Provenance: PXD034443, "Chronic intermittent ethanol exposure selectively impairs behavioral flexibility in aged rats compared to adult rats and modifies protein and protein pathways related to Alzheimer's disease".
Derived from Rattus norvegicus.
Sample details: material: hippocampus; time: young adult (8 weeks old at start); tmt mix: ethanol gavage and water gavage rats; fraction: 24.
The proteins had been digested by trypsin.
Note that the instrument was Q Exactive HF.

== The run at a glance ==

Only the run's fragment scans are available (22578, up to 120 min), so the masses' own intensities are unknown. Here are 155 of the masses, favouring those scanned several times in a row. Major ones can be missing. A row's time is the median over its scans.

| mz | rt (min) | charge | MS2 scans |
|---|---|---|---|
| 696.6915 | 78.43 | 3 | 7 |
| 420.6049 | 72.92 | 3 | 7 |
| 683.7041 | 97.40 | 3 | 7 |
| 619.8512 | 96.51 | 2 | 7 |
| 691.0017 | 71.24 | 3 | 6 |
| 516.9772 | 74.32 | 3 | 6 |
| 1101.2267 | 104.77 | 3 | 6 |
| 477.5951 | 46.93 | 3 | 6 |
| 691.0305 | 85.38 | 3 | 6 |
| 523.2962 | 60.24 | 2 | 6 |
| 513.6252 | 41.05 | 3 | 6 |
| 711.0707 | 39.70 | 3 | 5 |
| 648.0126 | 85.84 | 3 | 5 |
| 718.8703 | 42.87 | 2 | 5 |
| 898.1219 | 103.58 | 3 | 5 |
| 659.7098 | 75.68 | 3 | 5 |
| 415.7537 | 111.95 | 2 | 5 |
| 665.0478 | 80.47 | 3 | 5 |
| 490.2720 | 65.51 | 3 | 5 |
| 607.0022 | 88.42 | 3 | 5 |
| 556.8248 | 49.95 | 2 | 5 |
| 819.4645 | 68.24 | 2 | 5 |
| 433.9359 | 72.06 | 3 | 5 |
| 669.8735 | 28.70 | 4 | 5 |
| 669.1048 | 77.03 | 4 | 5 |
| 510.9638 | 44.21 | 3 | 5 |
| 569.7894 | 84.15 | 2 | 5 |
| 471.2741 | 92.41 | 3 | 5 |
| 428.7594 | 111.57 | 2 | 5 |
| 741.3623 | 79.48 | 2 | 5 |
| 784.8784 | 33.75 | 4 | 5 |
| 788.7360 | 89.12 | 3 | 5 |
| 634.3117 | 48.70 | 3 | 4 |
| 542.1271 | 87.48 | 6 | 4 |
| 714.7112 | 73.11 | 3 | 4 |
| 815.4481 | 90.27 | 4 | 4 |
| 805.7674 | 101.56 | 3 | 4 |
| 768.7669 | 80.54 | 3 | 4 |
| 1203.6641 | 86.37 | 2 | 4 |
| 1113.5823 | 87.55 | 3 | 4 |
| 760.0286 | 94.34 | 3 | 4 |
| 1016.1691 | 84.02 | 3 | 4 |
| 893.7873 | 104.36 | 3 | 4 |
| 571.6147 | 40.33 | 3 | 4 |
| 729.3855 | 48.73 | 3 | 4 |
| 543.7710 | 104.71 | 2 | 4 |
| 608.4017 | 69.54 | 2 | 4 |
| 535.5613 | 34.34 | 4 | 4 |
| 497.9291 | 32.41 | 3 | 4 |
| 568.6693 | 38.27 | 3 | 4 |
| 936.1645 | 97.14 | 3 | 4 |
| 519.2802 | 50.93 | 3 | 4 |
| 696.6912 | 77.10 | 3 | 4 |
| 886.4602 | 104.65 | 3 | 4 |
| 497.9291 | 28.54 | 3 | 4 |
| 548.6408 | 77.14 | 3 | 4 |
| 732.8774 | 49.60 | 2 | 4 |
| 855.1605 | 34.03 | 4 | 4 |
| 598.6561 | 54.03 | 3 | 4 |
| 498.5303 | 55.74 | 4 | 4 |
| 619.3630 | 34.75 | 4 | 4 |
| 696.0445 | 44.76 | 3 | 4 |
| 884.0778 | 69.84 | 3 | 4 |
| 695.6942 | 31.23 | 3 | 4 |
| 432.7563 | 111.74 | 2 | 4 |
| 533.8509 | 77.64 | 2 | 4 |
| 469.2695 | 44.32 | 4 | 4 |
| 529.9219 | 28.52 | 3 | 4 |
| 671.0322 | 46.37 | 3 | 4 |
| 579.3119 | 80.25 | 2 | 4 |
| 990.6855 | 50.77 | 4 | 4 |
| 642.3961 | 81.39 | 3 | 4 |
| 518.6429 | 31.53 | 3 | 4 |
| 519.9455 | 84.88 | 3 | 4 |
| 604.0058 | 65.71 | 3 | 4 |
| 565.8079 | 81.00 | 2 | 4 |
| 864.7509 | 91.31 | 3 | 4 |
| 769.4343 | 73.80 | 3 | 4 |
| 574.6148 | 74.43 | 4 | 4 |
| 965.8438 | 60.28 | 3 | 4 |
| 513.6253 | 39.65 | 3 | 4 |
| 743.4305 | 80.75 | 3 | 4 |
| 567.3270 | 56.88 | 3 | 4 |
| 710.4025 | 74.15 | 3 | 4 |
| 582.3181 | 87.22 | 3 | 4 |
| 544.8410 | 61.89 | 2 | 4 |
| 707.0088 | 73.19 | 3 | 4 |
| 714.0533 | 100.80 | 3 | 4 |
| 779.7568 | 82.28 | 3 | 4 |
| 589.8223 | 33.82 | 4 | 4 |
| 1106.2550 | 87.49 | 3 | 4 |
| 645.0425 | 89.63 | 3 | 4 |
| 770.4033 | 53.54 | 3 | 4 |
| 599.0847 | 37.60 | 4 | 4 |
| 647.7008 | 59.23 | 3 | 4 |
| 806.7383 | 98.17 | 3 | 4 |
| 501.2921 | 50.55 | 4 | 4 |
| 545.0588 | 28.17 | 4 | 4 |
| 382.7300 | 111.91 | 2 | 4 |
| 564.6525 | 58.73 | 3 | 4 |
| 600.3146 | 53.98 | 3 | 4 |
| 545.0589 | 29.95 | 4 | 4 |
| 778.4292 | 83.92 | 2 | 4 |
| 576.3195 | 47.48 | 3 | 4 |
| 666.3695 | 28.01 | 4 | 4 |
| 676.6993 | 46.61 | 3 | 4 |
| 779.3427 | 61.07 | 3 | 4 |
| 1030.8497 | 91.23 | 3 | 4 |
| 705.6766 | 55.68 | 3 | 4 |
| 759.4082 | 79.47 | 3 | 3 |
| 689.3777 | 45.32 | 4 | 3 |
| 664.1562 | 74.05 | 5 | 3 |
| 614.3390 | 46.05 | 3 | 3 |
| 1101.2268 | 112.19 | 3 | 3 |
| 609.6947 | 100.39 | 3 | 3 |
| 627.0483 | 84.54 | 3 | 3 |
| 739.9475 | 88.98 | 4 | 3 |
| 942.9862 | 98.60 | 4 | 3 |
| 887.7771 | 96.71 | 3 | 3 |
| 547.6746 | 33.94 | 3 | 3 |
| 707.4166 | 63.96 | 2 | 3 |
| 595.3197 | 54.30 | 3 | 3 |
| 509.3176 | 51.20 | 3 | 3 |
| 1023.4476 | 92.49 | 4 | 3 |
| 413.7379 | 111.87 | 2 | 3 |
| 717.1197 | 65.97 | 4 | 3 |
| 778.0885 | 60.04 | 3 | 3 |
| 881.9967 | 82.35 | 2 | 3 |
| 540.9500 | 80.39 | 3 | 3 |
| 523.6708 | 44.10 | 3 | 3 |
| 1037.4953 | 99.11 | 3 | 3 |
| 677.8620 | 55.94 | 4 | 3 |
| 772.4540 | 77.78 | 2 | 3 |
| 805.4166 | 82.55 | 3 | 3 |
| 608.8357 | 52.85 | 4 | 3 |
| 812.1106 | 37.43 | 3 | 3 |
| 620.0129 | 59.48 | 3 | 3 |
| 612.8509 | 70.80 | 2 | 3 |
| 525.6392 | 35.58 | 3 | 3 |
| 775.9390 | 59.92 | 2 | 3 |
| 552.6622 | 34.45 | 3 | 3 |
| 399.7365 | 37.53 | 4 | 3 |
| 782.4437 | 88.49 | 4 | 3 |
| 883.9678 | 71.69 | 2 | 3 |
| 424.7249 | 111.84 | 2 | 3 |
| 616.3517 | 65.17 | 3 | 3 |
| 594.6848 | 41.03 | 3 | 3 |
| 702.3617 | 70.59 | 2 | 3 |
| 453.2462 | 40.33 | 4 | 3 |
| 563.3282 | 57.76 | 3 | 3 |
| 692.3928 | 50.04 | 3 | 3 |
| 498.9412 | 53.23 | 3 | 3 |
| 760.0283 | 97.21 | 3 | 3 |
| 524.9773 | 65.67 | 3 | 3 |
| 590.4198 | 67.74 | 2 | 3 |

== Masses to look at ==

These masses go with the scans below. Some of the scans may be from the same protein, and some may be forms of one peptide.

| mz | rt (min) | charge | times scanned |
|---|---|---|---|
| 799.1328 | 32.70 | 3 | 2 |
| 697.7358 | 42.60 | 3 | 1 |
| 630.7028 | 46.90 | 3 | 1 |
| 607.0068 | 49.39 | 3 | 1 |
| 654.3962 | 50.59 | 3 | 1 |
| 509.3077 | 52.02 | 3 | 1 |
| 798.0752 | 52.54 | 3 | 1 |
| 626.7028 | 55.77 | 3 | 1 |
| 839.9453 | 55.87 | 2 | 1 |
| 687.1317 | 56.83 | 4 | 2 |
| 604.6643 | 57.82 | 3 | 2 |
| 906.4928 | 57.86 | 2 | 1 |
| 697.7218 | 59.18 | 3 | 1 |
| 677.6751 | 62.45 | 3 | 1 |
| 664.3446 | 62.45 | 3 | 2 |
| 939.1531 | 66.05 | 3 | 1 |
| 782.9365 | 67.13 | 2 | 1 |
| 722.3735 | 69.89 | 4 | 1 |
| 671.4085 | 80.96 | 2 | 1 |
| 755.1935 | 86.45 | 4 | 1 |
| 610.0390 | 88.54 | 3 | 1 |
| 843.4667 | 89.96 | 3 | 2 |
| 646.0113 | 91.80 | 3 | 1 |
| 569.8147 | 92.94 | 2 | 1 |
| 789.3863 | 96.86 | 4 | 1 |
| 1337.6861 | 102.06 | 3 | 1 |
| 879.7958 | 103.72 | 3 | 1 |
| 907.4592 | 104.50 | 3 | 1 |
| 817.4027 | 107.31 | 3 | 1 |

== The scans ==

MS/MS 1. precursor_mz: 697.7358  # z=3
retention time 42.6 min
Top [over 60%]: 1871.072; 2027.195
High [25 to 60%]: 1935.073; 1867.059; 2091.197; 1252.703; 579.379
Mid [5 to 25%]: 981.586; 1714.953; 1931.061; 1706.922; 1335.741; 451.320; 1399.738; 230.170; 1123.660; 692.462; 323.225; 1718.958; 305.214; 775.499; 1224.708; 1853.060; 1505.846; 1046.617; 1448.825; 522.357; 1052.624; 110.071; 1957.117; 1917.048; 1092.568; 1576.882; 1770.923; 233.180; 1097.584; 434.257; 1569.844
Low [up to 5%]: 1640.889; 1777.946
Assignment: [TMTpro]-EK[TMTpro]DAAEM[Oxidation]LGAK[TMTpro] (high)
From: Kinesin-like protein (Kif3b, A0ABK0LAF7)
Peak assignments: prec (2091.197); b6 (1252.703); y3 (579.379); b3 (981.586); b7-64 (1335.741); y1 (451.320); b7 (1399.738); b5 (1123.660); y4 (692.462); tag ion (305.214); y5-64 (775.499); a6 (1224.708); b9-64 (1505.846); y8-64 (1046.617); b8-64 (1448.825); y2 (522.357); b4 (1052.624); b10-64 (1576.882); b1 (434.257); b9 (1569.844); b10 (1640.889)

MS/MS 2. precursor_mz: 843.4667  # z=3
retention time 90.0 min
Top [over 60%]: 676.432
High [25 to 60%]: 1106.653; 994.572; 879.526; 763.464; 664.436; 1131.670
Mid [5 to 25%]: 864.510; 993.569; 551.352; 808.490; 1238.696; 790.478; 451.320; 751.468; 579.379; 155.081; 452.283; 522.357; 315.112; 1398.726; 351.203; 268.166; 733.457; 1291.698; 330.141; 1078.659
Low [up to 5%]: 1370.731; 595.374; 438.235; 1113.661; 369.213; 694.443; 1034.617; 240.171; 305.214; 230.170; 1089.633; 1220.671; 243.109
Assignment: [TMTpro]-FVLSGANIMC[Carbamidomethyl]PGLTSPGAK[TMTpro] (high)
From: Malignant T-cell-amplified sequence 1 (Mcts1, Q4G009)
Peak assignments: y4 (676.432); b8 (1106.653); b6 (879.526); y5 (763.464); b3 (664.436); y9 (1131.670); y6 (864.510); b7 (993.569); b2 (551.352); b5 (808.490); b5-18 (790.478); y1 (451.320); b4 (751.468); y3 (579.379); internal-PG (155.081); b1 (452.283); y2 (522.357); internal-C[Carbamidomethyl]PG (315.112); internal-PGL (268.166); b4-18 (733.457); y10 (1291.698); internal-SGAN (330.141); a8 (1078.659); y9-18 (1113.661); internal-PGLT (369.213); y8 (1034.617); tag ion (305.214); b8-17 (1089.633); b9-17 (1220.671); internal-GAN (243.109)

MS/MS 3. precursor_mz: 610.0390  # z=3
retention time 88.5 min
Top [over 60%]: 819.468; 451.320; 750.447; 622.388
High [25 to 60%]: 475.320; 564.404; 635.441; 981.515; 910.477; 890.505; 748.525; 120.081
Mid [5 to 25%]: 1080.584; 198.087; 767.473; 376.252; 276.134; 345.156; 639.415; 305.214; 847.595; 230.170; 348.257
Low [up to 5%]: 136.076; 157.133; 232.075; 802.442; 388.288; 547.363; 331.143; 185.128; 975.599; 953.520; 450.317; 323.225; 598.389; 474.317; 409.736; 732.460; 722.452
Assignment: [TMTpro]-AVFQC[Carbamidomethyl]AVLALK[TMTpro] (high)
From: Importin-13 (Ipo13, A0A9K3Y899)
Peak assignments: y1 (451.320); b4 (750.447); b3 (622.388); b2 (475.320); y2 (564.404); y3 (635.441); b6 (981.515); b5 (910.477); y4 (748.525); imm F (120.081); b7 (1080.584); b1 (376.252); internal-FQ (276.134); tag ion (305.214); y5 (847.595); a1 (348.257); internal-LA-28 (157.133); internal-C[Carbamidomethyl]A (232.075); internal-C[Carbamidomethyl]AV (331.143); internal-LA (185.128); a6 (953.520); a4 (722.452)

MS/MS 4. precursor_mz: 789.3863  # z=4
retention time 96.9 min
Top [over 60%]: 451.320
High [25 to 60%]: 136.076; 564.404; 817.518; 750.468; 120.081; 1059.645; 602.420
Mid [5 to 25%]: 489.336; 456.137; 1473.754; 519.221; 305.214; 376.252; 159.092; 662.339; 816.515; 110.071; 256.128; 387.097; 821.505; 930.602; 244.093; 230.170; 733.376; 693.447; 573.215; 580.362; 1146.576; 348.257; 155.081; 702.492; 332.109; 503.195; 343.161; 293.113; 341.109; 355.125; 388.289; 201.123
Assignment: ENDDVVSEDLVQQDVQDLYEAGELK[TMTpro] (fairly high)
From: Annexin A6 (Anxa6, P48037)
Peak assignments: y1 (451.320); imm Y (136.076); y2 (564.404); y4 (750.468); b4-18 (456.137); tag ion (305.214); y5 (821.505); b2 (244.093); y3 (693.447); b5 (573.215); internal-SED (332.109); internal-QDV (343.161); b3-18 (341.109)

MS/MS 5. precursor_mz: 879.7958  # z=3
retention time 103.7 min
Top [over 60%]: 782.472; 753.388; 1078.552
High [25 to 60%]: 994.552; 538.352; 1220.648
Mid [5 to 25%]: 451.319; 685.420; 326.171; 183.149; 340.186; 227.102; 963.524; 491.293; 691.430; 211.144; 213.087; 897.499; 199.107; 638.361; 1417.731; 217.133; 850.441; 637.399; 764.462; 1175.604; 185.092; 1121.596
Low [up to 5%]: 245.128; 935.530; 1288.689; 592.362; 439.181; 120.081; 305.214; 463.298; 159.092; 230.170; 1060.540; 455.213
Assignment: [TMTpro]-WFDPLDPLEPEPDPFSK[TMTpro] (high)
From: Signal-induced proliferation-associated 1 like 3 (Sipa1l3, F1LYG2)
Peak assignments: y4 (782.472); b3 (753.388); b6 (1078.552); y6 (994.552); y2 (538.352); y8 (1220.648); y1 (451.319); y3 (685.420); internal-DPL (326.171); internal-PL-28 (183.149); internal-PLE (340.186); internal-EP (227.102); b5 (963.524); b1 (491.293); internal-PL (211.144); internal-DP (213.087); y5 (897.499); internal-EP-28 (199.107); b2 (638.361); b9 (1417.731); internal-PF-28 (217.133); b4 (850.441); y4-18 (764.462); b7 (1175.604); internal-DP-28 (185.092); internal-PF (245.128); a5 (935.530); b8 (1288.689); internal-PEPD (439.181); imm F (120.081); tag ion (305.214); a1 (463.298); imm W (159.092); b6-18 (1060.540); internal-DPLE (455.213)

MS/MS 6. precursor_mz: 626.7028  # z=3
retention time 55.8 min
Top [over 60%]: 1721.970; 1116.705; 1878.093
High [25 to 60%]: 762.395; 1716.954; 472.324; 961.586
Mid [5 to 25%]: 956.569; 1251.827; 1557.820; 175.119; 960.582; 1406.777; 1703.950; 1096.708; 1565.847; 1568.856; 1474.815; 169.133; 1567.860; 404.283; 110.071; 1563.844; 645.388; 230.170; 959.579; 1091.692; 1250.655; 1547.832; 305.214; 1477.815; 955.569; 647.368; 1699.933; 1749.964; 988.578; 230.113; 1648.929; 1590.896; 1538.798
Assignment: [TMTpro]-VNEDPK[TMTpro]DALLR (high)
From: Kinesin-like protein (Kif3b, A0ABK0LAF7)
Peak assignments: y7 (1116.705); prec (1878.093); b4 (762.395); y4 (472.324); y1 (175.119); b7 (1406.777); y10 (1474.815); b1 (404.283); internal-DPK[TMTpro] (645.388); tag ion (305.214); b8 (1477.815); b3 (647.368); b9 (1590.896)

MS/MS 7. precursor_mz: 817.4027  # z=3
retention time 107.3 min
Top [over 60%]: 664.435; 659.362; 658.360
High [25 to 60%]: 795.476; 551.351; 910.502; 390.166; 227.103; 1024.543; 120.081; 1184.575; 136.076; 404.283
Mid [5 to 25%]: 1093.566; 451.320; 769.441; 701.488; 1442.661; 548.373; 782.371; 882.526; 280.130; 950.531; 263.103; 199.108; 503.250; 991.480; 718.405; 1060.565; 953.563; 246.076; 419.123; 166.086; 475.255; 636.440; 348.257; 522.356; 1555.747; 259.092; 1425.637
Assignment: [TMTpro]-VFIMDNC[Carbamidomethyl]EELIPEYLNF (high)
From: Heat shock protein HSP 90-alpha (Hsp90aa1, P82995)
Peak assignments: b3 (664.435); b4 (795.476); b2 (551.351); b5 (910.502); internal-PEY (390.166); internal-PE (227.103); b6 (1024.543); imm F (120.081); b7 (1184.575); imm Y (136.076); b1 (404.283); b9 (1442.661); y6 (782.371); y2 (280.130); y2-17 (263.103); internal-PE-28 (199.108); internal-IPEY (503.250); internal-C[Carbamidomethyl]EE (419.123); y1 (166.086); a3 (636.440); b10 (1555.747); internal-EE (259.092); b9-17 (1425.637)

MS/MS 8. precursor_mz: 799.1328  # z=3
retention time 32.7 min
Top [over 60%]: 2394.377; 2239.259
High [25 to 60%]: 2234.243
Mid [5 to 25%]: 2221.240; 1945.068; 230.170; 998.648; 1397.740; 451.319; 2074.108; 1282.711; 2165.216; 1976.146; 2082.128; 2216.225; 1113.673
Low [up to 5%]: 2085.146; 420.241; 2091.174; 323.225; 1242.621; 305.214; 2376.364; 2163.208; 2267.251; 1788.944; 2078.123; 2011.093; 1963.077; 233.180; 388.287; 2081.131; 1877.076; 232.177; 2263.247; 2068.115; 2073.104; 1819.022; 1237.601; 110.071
Assignment: [TMTpro]-DVSEK[TMTpro]DDK[TMTpro]DK[TMTpro] (fairly high)
From: R3H domain containing 2 (R3hdm2, A0A0G2K4E8)
Peak assignments: b9 (1945.068); y3 (998.648); b7 (1397.740); y1 (451.319); b6 (1282.711); y9 (1976.146); y4 (1113.673); b1 (420.241); tag ion (305.214); y8 (1877.076)

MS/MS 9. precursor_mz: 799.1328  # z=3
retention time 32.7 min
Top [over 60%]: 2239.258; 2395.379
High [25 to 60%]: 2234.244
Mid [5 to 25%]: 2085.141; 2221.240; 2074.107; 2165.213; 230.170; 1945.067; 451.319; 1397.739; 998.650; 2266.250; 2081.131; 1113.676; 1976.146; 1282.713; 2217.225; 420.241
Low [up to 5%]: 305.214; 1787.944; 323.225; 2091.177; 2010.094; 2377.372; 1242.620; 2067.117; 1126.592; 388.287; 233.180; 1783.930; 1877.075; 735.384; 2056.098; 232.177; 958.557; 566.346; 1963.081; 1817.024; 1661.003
The same precursor as scan 8 and at about the same time. The peaks in common include that scan's b6, b7, b9, y1, y3, y4, y8 and y9.
Assignment: [TMTpro]-DVSEK[TMTpro]DDK[TMTpro]DK[TMTpro] (high)
From: R3H domain containing 2 (R3hdm2, A0A0G2K4E8)
Peak assignments: prec (2395.379); b9 (1945.067); y1 (451.319); b7 (1397.739); y3 (998.650); y4 (1113.676); y9 (1976.146); b6 (1282.713); b1 (420.241); tag ion (305.214); y8 (1877.075); b4 (735.384); y2 (566.346); y6 (1661.003)

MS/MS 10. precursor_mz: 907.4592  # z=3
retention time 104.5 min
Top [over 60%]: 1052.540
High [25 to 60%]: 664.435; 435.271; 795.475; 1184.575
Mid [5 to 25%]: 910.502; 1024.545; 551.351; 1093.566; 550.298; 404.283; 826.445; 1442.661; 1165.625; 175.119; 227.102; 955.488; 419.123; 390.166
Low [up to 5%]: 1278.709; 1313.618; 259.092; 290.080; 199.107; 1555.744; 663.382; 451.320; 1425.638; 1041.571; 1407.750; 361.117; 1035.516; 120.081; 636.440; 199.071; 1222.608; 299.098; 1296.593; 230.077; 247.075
Against scan 7, the neutral mass is about 270.17 Da heavier. Shared peaks include scan 7's b2, b3, b4, b5, b6, b7, b9 and b10. Moved by the same mass: that scan's y2 to 550.298 (y4 here), y6 to 1052.540 (y8 here).
Assignment: [TMTpro]-VFIMDNC[Carbamidomethyl]EELIPEYLN[Deamidated]FIR (high)
From: Heat shock protein HSP 90-alpha (Hsp90aa1, P82995)
Peak assignments: y8 (1052.540); b3 (664.435); y3 (435.271); b4 (795.475); b7 (1184.575); b5 (910.502); b6 (1024.545); b2 (551.351); y4 (550.298); b1 (404.283); y6 (826.445); b9 (1442.661); y9 (1165.625); y1 (175.119); internal-PE (227.102); y7 (955.488); internal-C[Carbamidomethyl]EE (419.123); internal-PEY (390.166); y10 (1278.709); b8 (1313.618); internal-EE (259.092); internal-C[Carbamidomethyl]E (290.080); internal-PE-28 (199.107); b10 (1555.744); y5 (663.382); b9-17 (1425.638); y11 (1407.750); internal-MDN (361.117); y8-17 (1035.516); imm F (120.081); a3 (636.440); b8-17 (1296.593); internal-DN (230.077); internal-MD (247.075)

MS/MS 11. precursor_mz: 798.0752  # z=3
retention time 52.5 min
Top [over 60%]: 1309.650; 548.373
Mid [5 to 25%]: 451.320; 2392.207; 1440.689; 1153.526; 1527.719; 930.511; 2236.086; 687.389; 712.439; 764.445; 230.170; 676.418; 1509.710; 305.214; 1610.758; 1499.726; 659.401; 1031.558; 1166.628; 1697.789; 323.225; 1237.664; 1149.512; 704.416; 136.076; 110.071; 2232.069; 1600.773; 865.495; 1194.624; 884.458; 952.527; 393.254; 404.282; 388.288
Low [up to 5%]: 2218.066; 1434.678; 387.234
Assignment: [TMTpro]-RGWPETYDMSTSEPK[TMTpro] (high)
From: Signal-induced proliferation-associated 1 like 3 (Sipa1l3, F1LYG2)
Peak assignments: b8 (1309.650); y2 (548.373); y1 (451.320); prec (2392.207); b9 (1440.689); b10 (1527.719); b5 (930.511); b3-17 (687.389); y4 (764.445); a3 (676.418); b10-18 (1509.710); tag ion (305.214); b11-18 (1610.758); a10 (1499.726); y3-18 (659.401); b6 (1031.558); a7 (1166.628); b12-18 (1697.789); b3 (704.416); imm Y (136.076); y5 (865.495); b7 (1194.624); y6 (952.527)

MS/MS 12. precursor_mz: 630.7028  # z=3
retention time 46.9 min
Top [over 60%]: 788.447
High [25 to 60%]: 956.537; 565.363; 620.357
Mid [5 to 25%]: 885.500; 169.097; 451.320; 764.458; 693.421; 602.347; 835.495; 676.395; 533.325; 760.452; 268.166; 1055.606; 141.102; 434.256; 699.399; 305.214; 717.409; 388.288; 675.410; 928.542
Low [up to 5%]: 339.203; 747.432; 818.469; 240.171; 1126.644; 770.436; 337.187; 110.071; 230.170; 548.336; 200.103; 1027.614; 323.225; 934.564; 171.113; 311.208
Assignment: [TMTpro]-EVSPAPAVAAQNK[TMTpro] (high)
From: Signal-induced proliferation-associated 1 like 3 (Sipa1l3, F1LYG2)
Peak assignments: b5 (788.447); b7 (956.537); y2 (565.363); b3 (620.357); b6 (885.500); internal-PA (169.097); y1 (451.320); y4 (764.458); y3 (693.421); b3-18 (602.347); y5 (835.495); y3-17 (676.395); b2 (533.325); a5 (760.452); internal-PAV (268.166); b8 (1055.606); internal-PA-28 (141.102); b1 (434.256); b4-18 (699.399); tag ion (305.214); b4 (717.409); y3-18 (675.410); a7 (928.542); internal-APAV (339.203); y4-17 (747.432); y5-17 (818.469); b9 (1126.644); b5-18 (770.436); internal-PAPA (337.187); y2-17 (548.336); internal-AQ (200.103); a8 (1027.614); y6 (934.564); internal-AV (171.113)

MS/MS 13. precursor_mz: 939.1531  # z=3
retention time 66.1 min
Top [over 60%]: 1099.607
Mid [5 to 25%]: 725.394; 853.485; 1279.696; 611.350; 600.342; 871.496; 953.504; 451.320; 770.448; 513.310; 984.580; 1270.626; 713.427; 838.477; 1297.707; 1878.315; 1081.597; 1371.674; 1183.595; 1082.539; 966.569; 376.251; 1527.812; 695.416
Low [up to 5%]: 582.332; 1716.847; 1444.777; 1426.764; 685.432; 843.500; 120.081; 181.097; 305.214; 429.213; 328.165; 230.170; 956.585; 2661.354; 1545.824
Assignment: [TMTpro]-AHSLGTLDPTFTSTEDLNC[Carbamidomethyl]K[TMTpro] (high)
From: Signal-induced proliferation-associated 1 like 3 (Sipa1l3, F1LYG2)
Peak assignments: b8 (1099.607); y3 (725.394); b6-18 (853.485); b10-18 (1279.696); y2 (611.350); b3 (600.342); b6 (871.496); y5 (953.504); y1 (451.320); b5 (770.448); b2 (513.310); b7 (984.580); y8 (1270.626); b4 (713.427); y4 (838.477); b10 (1297.707); b8-18 (1081.597); y9 (1371.674); y7 (1183.595); y6 (1082.539); b7-18 (966.569); b1 (376.251); b12-18 (1527.812); b4-18 (695.416); b3-18 (582.332); y12 (1716.847); b11 (1444.777); b11-18 (1426.764); a4 (685.432); a6 (843.500); imm F (120.081); tag ion (305.214); a7 (956.585); b12 (1545.824)

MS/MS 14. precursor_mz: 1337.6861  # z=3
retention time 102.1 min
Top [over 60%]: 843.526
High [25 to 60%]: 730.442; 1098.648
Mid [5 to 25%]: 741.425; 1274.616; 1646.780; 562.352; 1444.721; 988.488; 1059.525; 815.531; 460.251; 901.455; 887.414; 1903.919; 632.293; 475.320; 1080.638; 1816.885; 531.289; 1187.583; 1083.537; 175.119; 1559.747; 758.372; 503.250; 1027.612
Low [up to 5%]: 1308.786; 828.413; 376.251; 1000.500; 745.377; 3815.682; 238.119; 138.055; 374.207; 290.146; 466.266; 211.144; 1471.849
Assignment: [TMTpro]-AVSPAIPSAPLYEEITYSGISDGLSQASC[Carbamidomethyl]PLAGLDR selected as M+1 (high)
From: E3 ubiquitin-protein ligase MGRN1 (Mgrn1, Q5XIQ4)
Peak assignments: b6 (843.526); b5 (730.442); b9 (1098.648); y7 (741.425); y12 (1274.616); y16 (1646.780); b3 (562.352); y14 (1444.721); y9 (988.488); y10 (1059.525); a6 (815.531); y4 (460.251); y8 (901.455); y19 (1903.919); internal-PLYEE (632.293); b2 (475.320); b9-18 (1080.638); y18 (1816.885); y5 (531.289); y11 (1187.583); y1 (175.119); y15 (1559.747); internal-PLYE (503.250); b8 (1027.612); b11 (1308.786); b1 (376.251); internal-PLYEEI (745.377); internal-PLY (374.207); y2 (290.146); internal-PAIPS (466.266); internal-IP (211.144); b12 (1471.849)

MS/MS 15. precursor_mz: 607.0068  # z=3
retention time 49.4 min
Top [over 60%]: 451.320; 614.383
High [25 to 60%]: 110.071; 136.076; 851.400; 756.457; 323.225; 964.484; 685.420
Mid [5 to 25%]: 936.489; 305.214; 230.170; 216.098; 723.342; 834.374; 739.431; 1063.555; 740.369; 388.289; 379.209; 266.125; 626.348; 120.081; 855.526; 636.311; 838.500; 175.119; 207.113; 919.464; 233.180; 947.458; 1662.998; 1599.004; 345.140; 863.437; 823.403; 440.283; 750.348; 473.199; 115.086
Assignment: TNEQIHQLVAAYK[TMTpro] (high)
From: Annexin A6 (Anxa6, P48037)
Peak assignments: y1 (451.320); y2 (614.383); imm H (110.071); imm Y (136.076); b7 (851.400); y4 (756.457); b8 (964.484); y3 (685.420); a8 (936.489); tag ion (305.214); b2 (216.098); b6 (723.342); b7-17 (834.374); y4-17 (739.431); b9 (1063.555); internal-QIH (379.209); internal-HQ (266.125); y5 (855.526); y5-17 (838.500); b8-17 (947.458); b3 (345.140); a7 (823.403); b4 (473.199)

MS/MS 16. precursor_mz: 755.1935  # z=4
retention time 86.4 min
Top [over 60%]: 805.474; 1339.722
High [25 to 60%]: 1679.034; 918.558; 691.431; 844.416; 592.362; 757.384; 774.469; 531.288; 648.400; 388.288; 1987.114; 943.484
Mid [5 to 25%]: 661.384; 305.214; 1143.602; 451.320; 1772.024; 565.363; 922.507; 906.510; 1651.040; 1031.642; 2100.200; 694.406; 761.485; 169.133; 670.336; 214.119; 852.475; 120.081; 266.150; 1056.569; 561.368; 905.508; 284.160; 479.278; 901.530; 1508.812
Assignment: [TMTpro]-SSLVNLLSQK[TMTpro]PVSIVSPEPGTTR (high)
From: 5-taurinomethyluridine-[tRNA] synthase subunit GTPB3, mitochondrial (Gtpbp3, Q5PQQ1)
Peak assignments: b5 (805.474); y13 (1339.722); b10 (1679.034); b6 (918.558); b4 (691.431); y8 (844.416); b3 (592.362); y7 (757.384); y5 (531.288); internal-SQK[TMTpro] (648.400); y16 (1987.114); y9 (943.484); tag ion (305.214); y11 (1143.602); y14 (1772.024); a10 (1651.040); b7 (1031.642); y17 (2100.200); internal-LSQK[TMTpro] (761.485); internal-VN (214.119); y5^2 (266.150); y10 (1056.569); internal-QK[TMTpro] (561.368); internal-PVS (284.160); b2 (479.278); b6-17 (901.530)
Further peaks fit a co-eluting peptide: [TMTpro]-IDQLM[Oxidation]IEMDGTENK[TMTpro] (3+), giving y1 (451.320); y2 (565.363); b3 (661.384); y3 (694.406); b4 (774.469); y5 (852.475)

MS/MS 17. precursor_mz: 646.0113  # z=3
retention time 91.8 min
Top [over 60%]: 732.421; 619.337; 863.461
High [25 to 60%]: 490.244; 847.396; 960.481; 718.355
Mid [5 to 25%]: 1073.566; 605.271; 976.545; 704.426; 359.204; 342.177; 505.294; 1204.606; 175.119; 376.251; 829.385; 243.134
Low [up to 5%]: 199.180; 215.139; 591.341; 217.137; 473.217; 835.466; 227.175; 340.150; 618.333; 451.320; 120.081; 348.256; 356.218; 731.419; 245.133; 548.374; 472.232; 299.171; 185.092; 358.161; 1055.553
Assignment: [TMTpro]-AENIMLLELDMPSR (high)
From: Kinesin-like protein (Kif3b, A0ABK0LAF7)
Peak assignments: b4 (732.421); b3 (619.337); b5 (863.461); y4 (490.244); y7 (847.396); y8 (960.481); y6 (718.355); y9 (1073.566); y5 (605.271); b6 (976.545); a4 (704.426); y3 (359.204); y3-17 (342.177); b2 (505.294); y10 (1204.606); y1 (175.119); b1 (376.251); y7-18 (829.385); internal-LE (243.134); internal-LL-28 (199.180); internal-LE-28 (215.139); a3 (591.341); internal-IM-28 (217.137); y4-17 (473.217); a5 (835.466); internal-LL (227.175); internal-ELD-18 (340.150); a1 (348.256); internal-LLE (356.218); internal-IM (245.133); y4-18 (472.232); internal-PS (185.092); internal-ELD (358.161); y9-18 (1055.553)

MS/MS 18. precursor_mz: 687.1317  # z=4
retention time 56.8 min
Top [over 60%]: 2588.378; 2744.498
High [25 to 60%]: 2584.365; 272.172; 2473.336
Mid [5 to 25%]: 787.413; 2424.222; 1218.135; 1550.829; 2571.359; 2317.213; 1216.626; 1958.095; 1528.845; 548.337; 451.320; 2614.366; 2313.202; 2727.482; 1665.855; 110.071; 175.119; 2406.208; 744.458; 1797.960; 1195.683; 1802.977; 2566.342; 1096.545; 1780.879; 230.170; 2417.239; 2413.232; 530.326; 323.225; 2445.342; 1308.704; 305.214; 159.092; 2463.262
Assignment: [TMTpro]-K[TMTpro]LDDDK[TMTpro]PPDIC[Carbamidomethyl]LEPR with a sodium ion in place of a proton (+21.982 Da); the site is not settled (fairly high)
From: PHD finger protein 24 (Phf24, A0A8I6GMB9)
Peak assignments: y2 (272.172); y6 (787.413); y10 (1528.845); y11 (1665.855); y1 (175.119); y9 (1096.545); y12 (1780.879); tag ion (305.214)

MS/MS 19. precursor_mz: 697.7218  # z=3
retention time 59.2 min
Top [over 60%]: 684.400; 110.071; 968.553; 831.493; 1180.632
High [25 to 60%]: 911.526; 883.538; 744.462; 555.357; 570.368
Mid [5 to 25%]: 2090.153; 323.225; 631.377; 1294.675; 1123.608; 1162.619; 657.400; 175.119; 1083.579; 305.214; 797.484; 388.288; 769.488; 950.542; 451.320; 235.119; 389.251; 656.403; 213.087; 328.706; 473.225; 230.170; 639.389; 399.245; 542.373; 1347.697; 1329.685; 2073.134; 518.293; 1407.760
Assignment: [TMTpro]-HLEINPDHSIIETLR (high)
From: Heat shock protein HSP 90-alpha (Hsp90aa1, P82995)
Peak assignments: b3 (684.400); imm H (110.071); y8 (968.553); y7 (831.493); y10 (1180.632); b5 (911.526); y6 (744.462); b2 (555.357); y5 (631.377); y11 (1294.675); b7 (1123.608); y10-18 (1162.619); y1 (175.119); y9 (1083.579); tag ion (305.214); b4 (797.484); a4 (769.488); y8-18 (950.542); y3 (389.251); a3 (656.403); internal-PD (213.087); b4^2 (399.245); b9 (1347.697); b9-18 (1329.685); y4 (518.293); y12 (1407.760)

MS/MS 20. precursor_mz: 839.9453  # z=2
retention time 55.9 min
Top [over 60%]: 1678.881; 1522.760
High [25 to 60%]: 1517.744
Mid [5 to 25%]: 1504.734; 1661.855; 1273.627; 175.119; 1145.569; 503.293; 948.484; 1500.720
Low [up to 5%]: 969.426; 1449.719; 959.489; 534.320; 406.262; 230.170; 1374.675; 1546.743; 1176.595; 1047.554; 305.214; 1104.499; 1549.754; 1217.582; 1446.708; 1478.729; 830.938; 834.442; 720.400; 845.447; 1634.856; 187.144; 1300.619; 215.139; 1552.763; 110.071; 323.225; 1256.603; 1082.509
Assignment: [TMTpro]-TQWNNVENLTR (high)
From: Nectin-3 (Nectin3, A6IQW8)
Peak assignments: prec (1678.881); y10 (1273.627); y1 (175.119); y9 (1145.569); y4 (503.293); b5 (948.484); y8 (959.489); b2 (534.320); b1 (406.262); b7 (1176.595); b6 (1047.554); tag ion (305.214); prec-18^2 (830.938); b4 (834.442); b3 (720.400); y7 (845.447); y10-17 (1256.603)

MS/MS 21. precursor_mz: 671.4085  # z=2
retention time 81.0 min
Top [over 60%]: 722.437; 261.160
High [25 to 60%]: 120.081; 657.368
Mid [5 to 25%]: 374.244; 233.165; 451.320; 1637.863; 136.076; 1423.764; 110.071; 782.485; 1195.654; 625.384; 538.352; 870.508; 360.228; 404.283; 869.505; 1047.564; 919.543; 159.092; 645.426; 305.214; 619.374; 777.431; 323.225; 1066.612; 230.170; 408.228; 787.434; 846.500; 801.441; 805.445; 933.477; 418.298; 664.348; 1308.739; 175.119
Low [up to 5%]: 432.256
Assignment: LFIVFPSSK[TMTpro] (high)
From: Alpha globin (Hba-a3, A0A9K3Y8D0)
Peak assignments: y4 (722.437); b2 (261.160); imm F (120.081); b3 (374.244); a2 (233.165); y1 (451.320); y3 (625.384); y2 (538.352); internal-FIV (360.228); y5 (869.505); tag ion (305.214)

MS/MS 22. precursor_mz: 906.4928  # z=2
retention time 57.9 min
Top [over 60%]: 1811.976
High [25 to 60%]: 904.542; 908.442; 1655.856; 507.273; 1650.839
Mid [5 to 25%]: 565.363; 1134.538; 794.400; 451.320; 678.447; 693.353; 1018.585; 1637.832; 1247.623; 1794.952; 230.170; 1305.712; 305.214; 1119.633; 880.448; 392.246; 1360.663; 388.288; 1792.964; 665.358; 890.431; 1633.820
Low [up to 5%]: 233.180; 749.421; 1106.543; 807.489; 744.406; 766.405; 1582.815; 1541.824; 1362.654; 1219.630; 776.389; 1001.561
Assignment: [TMTpro]-SDWTNPEINK[TMTpro] (high)
From: ER membrane protein complex subunit 8 (Emc8, Q5FVL2)
Peak assignments: prec (1811.976); y5 (904.542); b5 (908.442); b2 (507.273); y2 (565.363); b7 (1134.538); b4 (794.400); y1 (451.320); y3 (678.447); b3 (693.353); y6 (1018.585); b8 (1247.623); y8 (1305.712); tag ion (305.214); y7 (1119.633); a5 (880.448); b1 (392.246); a3 (665.358); b5-18 (890.431); a7 (1106.543); y4 (807.489); a4 (766.405); a8 (1219.630); b4-18 (776.389); y6-17 (1001.561)

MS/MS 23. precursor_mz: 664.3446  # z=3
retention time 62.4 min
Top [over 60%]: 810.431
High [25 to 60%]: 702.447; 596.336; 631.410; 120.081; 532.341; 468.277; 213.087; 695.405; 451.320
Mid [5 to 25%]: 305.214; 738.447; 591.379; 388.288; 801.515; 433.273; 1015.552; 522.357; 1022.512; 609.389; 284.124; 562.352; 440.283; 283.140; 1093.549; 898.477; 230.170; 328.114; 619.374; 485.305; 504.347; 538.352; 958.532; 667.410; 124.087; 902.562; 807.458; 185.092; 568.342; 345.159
Assignment: [TMTpro]-YQVDPDAC[Carbamidomethyl]FS[Dehydrated]AK[TMTpro] (fairly high)
From: Non-selective voltage-gated ion channel VDAC1 (Vdac1, Q9Z2L0)
Peak assignments: b4 (810.431); b2 (596.336); imm F (120.081); b1 (468.277); internal-DP (213.087); b3 (695.405); y1 (451.320); tag ion (305.214); y4 (738.447); y3 (591.379); y2 (522.357); b6 (1022.512); internal-PDA (284.124); a1 (440.283); b7 (1093.549); y5 (898.477); internal-DPD (328.114); y2-18 (504.347); a3 (667.410); internal-DP-28 (185.092); a2 (568.342)

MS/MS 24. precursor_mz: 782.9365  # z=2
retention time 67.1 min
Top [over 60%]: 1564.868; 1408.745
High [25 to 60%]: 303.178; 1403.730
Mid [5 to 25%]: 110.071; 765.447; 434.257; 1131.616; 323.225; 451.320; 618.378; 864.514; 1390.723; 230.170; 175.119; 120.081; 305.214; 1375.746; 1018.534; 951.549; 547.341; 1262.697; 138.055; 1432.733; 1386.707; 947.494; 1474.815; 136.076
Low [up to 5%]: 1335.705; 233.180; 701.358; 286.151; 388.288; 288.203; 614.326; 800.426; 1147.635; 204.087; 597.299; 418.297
Assignment: [TMTpro]-EIAFVSPVDQR (high)
From: Metastasis associated 1 family, member 3 (Mta3, A0A0G2JTK6)
Peak assignments: prec (1564.868); y2 (303.178); b4 (765.447); b1 (434.257); y10 (1131.616); b3 (618.378); b5 (864.514); y1 (175.119); imm F (120.081); tag ion (305.214); y9 (1018.534); b6 (951.549); b2 (547.341); b9 (1262.697); y8 (947.494); y6 (701.358); y2-17 (286.151); y5 (614.326); y7 (800.426); y5-17 (597.299)

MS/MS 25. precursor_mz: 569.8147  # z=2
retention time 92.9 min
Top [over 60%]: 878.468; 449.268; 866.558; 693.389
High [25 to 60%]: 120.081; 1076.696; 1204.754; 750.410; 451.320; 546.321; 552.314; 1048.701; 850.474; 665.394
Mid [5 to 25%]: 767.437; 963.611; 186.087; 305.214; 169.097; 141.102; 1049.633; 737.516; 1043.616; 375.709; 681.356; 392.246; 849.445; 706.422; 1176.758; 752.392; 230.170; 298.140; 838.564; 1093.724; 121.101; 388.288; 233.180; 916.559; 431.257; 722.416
Assignment: unidentified

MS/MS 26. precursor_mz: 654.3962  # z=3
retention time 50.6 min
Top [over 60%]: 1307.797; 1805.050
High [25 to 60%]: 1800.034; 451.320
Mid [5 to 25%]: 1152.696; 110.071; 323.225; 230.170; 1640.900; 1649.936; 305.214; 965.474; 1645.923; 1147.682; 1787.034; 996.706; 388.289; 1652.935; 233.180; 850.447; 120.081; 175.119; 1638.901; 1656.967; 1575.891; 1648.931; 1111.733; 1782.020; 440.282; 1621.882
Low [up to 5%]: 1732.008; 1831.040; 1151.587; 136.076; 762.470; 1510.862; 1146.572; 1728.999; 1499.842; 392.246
Assignment: [TMTpro]-STIEDDLK[TMTpro]K[TMTpro] (fairly high)
From: Signal-induced proliferation-associated 1 like 3 (Sipa1l3, F1LYG2)
Peak assignments: y1 (451.320); tag ion (305.214); b6 (965.474); y3 (996.706); b5 (850.447); y4 (1111.733); b8 (1510.862); b1 (392.246)

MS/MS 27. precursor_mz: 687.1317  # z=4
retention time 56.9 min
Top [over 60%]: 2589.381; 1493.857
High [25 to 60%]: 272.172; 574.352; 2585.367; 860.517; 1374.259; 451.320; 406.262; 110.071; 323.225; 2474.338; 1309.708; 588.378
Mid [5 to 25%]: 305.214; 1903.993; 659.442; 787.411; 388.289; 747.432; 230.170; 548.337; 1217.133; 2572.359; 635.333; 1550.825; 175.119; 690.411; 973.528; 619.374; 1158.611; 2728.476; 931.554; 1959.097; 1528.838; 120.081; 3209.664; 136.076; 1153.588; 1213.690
Assignment: [TMTpro]-K[TMTpro]LDDDK[TMTpro]PPDIC[Carbamidomethyl]LEPR with a sodium ion in place of a proton (+21.982 Da); the site is not settled (very low)
From: PHD finger protein 24 (Phf24, A0A8I6GMB9), if the peptide is right
Peak assignments: y2 (272.172); b13 (2474.338); tag ion (305.214); y6 (787.411); y1 (175.119); b9 (1959.097); y10 (1528.838)

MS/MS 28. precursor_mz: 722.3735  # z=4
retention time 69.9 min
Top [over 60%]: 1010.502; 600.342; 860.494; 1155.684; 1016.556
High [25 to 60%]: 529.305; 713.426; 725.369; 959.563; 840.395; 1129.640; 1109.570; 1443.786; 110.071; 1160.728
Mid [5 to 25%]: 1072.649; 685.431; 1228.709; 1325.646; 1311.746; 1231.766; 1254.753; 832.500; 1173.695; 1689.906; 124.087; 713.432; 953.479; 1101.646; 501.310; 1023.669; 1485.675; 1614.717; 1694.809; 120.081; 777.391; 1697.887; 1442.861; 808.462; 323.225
Assignment: [TMTpro]-SHAIFVITVEC[Carbamidomethyl]SEVGLDGENHIR (high)
From: Kinesin-like protein (Kif3b, A0ABK0LAF7)
Peak assignments: y9 (1010.502); b3 (600.342); b5 (860.494); b8-18 (1155.684); b2 (529.305); b4 (713.426); y6 (725.369); b6 (959.563); y7 (840.395); y10 (1109.570); imm H (110.071); b7 (1072.649); a4 (685.431); y12 (1325.646); b9-18 (1254.753); a5 (832.500); b8 (1173.695); y8 (953.479); a2 (501.310); y13 (1485.675); y14 (1614.717); imm F (120.081)

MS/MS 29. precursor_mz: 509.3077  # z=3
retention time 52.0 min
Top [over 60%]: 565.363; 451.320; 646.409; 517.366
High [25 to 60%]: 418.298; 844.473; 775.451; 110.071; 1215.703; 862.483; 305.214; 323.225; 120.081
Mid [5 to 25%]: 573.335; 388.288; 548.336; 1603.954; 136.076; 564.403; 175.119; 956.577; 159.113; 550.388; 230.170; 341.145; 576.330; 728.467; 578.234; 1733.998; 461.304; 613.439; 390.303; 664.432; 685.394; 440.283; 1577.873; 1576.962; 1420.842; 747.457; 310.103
Assignment: [TMTpro]-LVEESVNK[TMTpro] (high)
From: R3H domain containing 2 (R3hdm2, A0A0G2K4E8)
Peak assignments: y2 (565.363); y1 (451.320); b3 (646.409); b2 (517.366); b1 (418.298); b5-18 (844.473); b4 (775.451); b5 (862.483); tag ion (305.214); y2-17 (548.336); a1 (390.303); y3 (664.432); a4 (747.457)

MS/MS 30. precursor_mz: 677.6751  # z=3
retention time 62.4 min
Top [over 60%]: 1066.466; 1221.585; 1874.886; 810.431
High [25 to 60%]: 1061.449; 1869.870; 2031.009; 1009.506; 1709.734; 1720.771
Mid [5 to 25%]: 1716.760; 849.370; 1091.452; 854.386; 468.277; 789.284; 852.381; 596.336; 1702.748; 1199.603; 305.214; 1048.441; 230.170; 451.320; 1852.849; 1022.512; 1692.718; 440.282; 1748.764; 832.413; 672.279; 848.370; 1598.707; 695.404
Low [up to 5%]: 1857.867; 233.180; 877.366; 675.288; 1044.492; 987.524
Against scan 23, the neutral mass is about 39.99 Da heavier. Recurring here: scan 23's b1, b2, b3, b4 and y1.
Assignment: [TMTpro]-YQVDPDAC[Carbamidomethyl]FSAK[TMTpro] and a sodium ion in place of a proton (+21.982 Da), position not fixed by the fragments (fairly high)
From: Non-selective voltage-gated ion channel VDAC1 (Vdac1, Q9Z2L0)
Peak assignments: y8 (1221.585); b4 (810.431); prec (2031.009); b1 (468.277); b2 (596.336); tag ion (305.214); y1 (451.320); a1 (440.282); b3 (695.404); b6 (1044.492); y6 (987.524)

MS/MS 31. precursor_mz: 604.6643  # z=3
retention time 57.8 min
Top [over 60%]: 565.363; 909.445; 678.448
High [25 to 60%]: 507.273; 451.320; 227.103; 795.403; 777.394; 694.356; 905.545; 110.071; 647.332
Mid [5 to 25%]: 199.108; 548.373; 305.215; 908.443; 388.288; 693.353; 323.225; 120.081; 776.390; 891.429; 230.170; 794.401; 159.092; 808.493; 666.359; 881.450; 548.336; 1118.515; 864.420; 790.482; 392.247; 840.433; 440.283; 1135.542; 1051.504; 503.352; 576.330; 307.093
The same neutral mass as scan 22, at another charge and at about the same time. Shared peaks include that scan's b1, b2, b3, b4, b5, y1, y2 and y3.
Assignment: [TMTpro]-SDWTNPEINK[TMTpro] (high)
From: ER membrane protein complex subunit 8 (Emc8, Q5FVL2)
Peak assignments: y2 (565.363); y3 (678.448); b2 (507.273); y1 (451.320); internal-PE (227.103); internal-PE-28 (199.108); tag ion (305.215); b5 (908.443); b3 (693.353); b4-18 (776.390); b4 (794.401); imm W (159.092); y2-17 (548.336); b1 (392.247)

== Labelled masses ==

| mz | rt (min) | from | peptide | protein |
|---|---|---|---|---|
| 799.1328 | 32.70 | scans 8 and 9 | [TMTpro]-DVSEK[TMTpro]DDK[TMTpro]DK[TMTpro] | R3hdm2 |
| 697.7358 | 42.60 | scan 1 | [TMTpro]-EK[TMTpro]DAAEM[Oxidation]LGAK[TMTpro] | Kif3b |
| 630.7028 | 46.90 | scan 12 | [TMTpro]-EVSPAPAVAAQNK[TMTpro] | Sipa1l3 |
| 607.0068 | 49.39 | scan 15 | TNEQIHQLVAAYK[TMTpro] | Anxa6 |
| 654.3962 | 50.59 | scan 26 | [TMTpro]-STIEDDLK[TMTpro]K[TMTpro] | Sipa1l3 |
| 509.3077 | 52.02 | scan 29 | [TMTpro]-LVEESVNK[TMTpro] | R3hdm2 |
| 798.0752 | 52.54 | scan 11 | [TMTpro]-RGWPETYDMSTSEPK[TMTpro] | Sipa1l3 |
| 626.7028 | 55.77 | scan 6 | [TMTpro]-VNEDPK[TMTpro]DALLR | Kif3b |
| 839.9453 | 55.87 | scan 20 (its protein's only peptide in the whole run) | [TMTpro]-TQWNNVENLTR | Nectin3 (rests on one peptide) |
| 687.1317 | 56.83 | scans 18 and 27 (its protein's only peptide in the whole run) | [TMTpro]-K[TMTpro]LDDDK[TMTpro]PPDIC[Carbamidomethyl]LEPR, carrying a sodium ion in place of a proton (+21.982 Da) at an undetermined site | Phf24 (rests on one peptide) |
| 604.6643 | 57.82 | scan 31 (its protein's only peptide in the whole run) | [TMTpro]-SDWTNPEINK[TMTpro] | Emc8 (rests on one peptide) |
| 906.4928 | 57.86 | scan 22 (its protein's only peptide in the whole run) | [TMTpro]-SDWTNPEINK[TMTpro] | Emc8 (rests on one peptide) |
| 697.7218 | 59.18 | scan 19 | [TMTpro]-HLEINPDHSIIETLR | Hsp90aa1 |
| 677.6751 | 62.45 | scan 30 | [TMTpro]-YQVDPDAC[Carbamidomethyl]FSAK[TMTpro], carrying a sodium ion in place of a proton (+21.982 Da) at an undetermined site | Vdac1 |
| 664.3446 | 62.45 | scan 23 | [TMTpro]-YQVDPDAC[Carbamidomethyl]FS[Dehydrated]AK[TMTpro] | Vdac1 |
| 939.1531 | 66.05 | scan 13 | [TMTpro]-AHSLGTLDPTFTSTEDLNC[Carbamidomethyl]K[TMTpro] | Sipa1l3 |
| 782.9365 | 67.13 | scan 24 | [TMTpro]-EIAFVSPVDQR | Mta3 |
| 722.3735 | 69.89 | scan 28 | [TMTpro]-SHAIFVITVEC[Carbamidomethyl]SEVGLDGENHIR | Kif3b |
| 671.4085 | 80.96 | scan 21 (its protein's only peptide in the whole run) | LFIVFPSSK[TMTpro] | Hba-a3 (rests on one peptide) |
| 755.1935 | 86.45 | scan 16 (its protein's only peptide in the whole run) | [TMTpro]-SSLVNLLSQK[TMTpro]PVSIVSPEPGTTR | Gtpbp3 (rests on one peptide) |
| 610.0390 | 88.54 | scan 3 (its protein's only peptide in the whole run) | [TMTpro]-AVFQC[Carbamidomethyl]AVLALK[TMTpro] | Ipo13 (rests on one peptide) |
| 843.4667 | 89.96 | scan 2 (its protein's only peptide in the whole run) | [TMTpro]-FVLSGANIMC[Carbamidomethyl]PGLTSPGAK[TMTpro] | Mcts1 (rests on one peptide) |
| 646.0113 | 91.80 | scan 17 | [TMTpro]-AENIMLLELDMPSR | Kif3b |
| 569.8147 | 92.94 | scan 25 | unassigned | - |
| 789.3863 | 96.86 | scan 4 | ENDDVVSEDLVQQDVQDLYEAGELK[TMTpro] | Anxa6 |
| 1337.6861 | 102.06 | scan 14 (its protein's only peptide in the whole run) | [TMTpro]-AVSPAIPSAPLYEEITYSGISDGLSQASC[Carbamidomethyl]PLAGLDR selected as M+1 | Mgrn1 (rests on one peptide) |
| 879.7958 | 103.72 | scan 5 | [TMTpro]-WFDPLDPLEPEPDPFSK[TMTpro] | Sipa1l3 |
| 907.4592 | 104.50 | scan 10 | [TMTpro]-VFIMDNC[Carbamidomethyl]EELIPEYLN[Deamidated]FIR | Hsp90aa1 |
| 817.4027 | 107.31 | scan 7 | [TMTpro]-VFIMDNC[Carbamidomethyl]EELIPEYLNF | Hsp90aa1 |

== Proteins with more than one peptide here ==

- Scans 1, 6, 17 and 28: 4 peptides of Kinesin-like protein (Kif3b, A0ABK0LAF7). These scans cover residues 215-237, 346-356, 456-466 and 657-670 of its 747 residues.
- Scans 4 and 15: 2 peptides of Annexin A6 (Anxa6, P48037). These scans cover residues 123-135 and 167-191 of its 673 residues.
- Scans 5, 11, 12, 13 and 26: 5 peptides of Signal-induced proliferation-associated 1 like 3 (Sipa1l3, F1LYG2). These scans cover residues 382-401, 1042-1056, 1281-1297, 1356-1368 and 1502-1510 of its 1776 residues.
- Scans 7, 10 and 19: 3 peptides of Heat shock protein HSP 90-alpha (Hsp90aa1, P82995). These scans cover residues 369-387 and 634-648 of its 733 residues.
- Scans 8, 9 and 29: 2 peptides of R3H domain containing 2 (R3hdm2, A0A0G2K4E8). These scans cover residues 21-28 and 119-128 of its 1045 residues.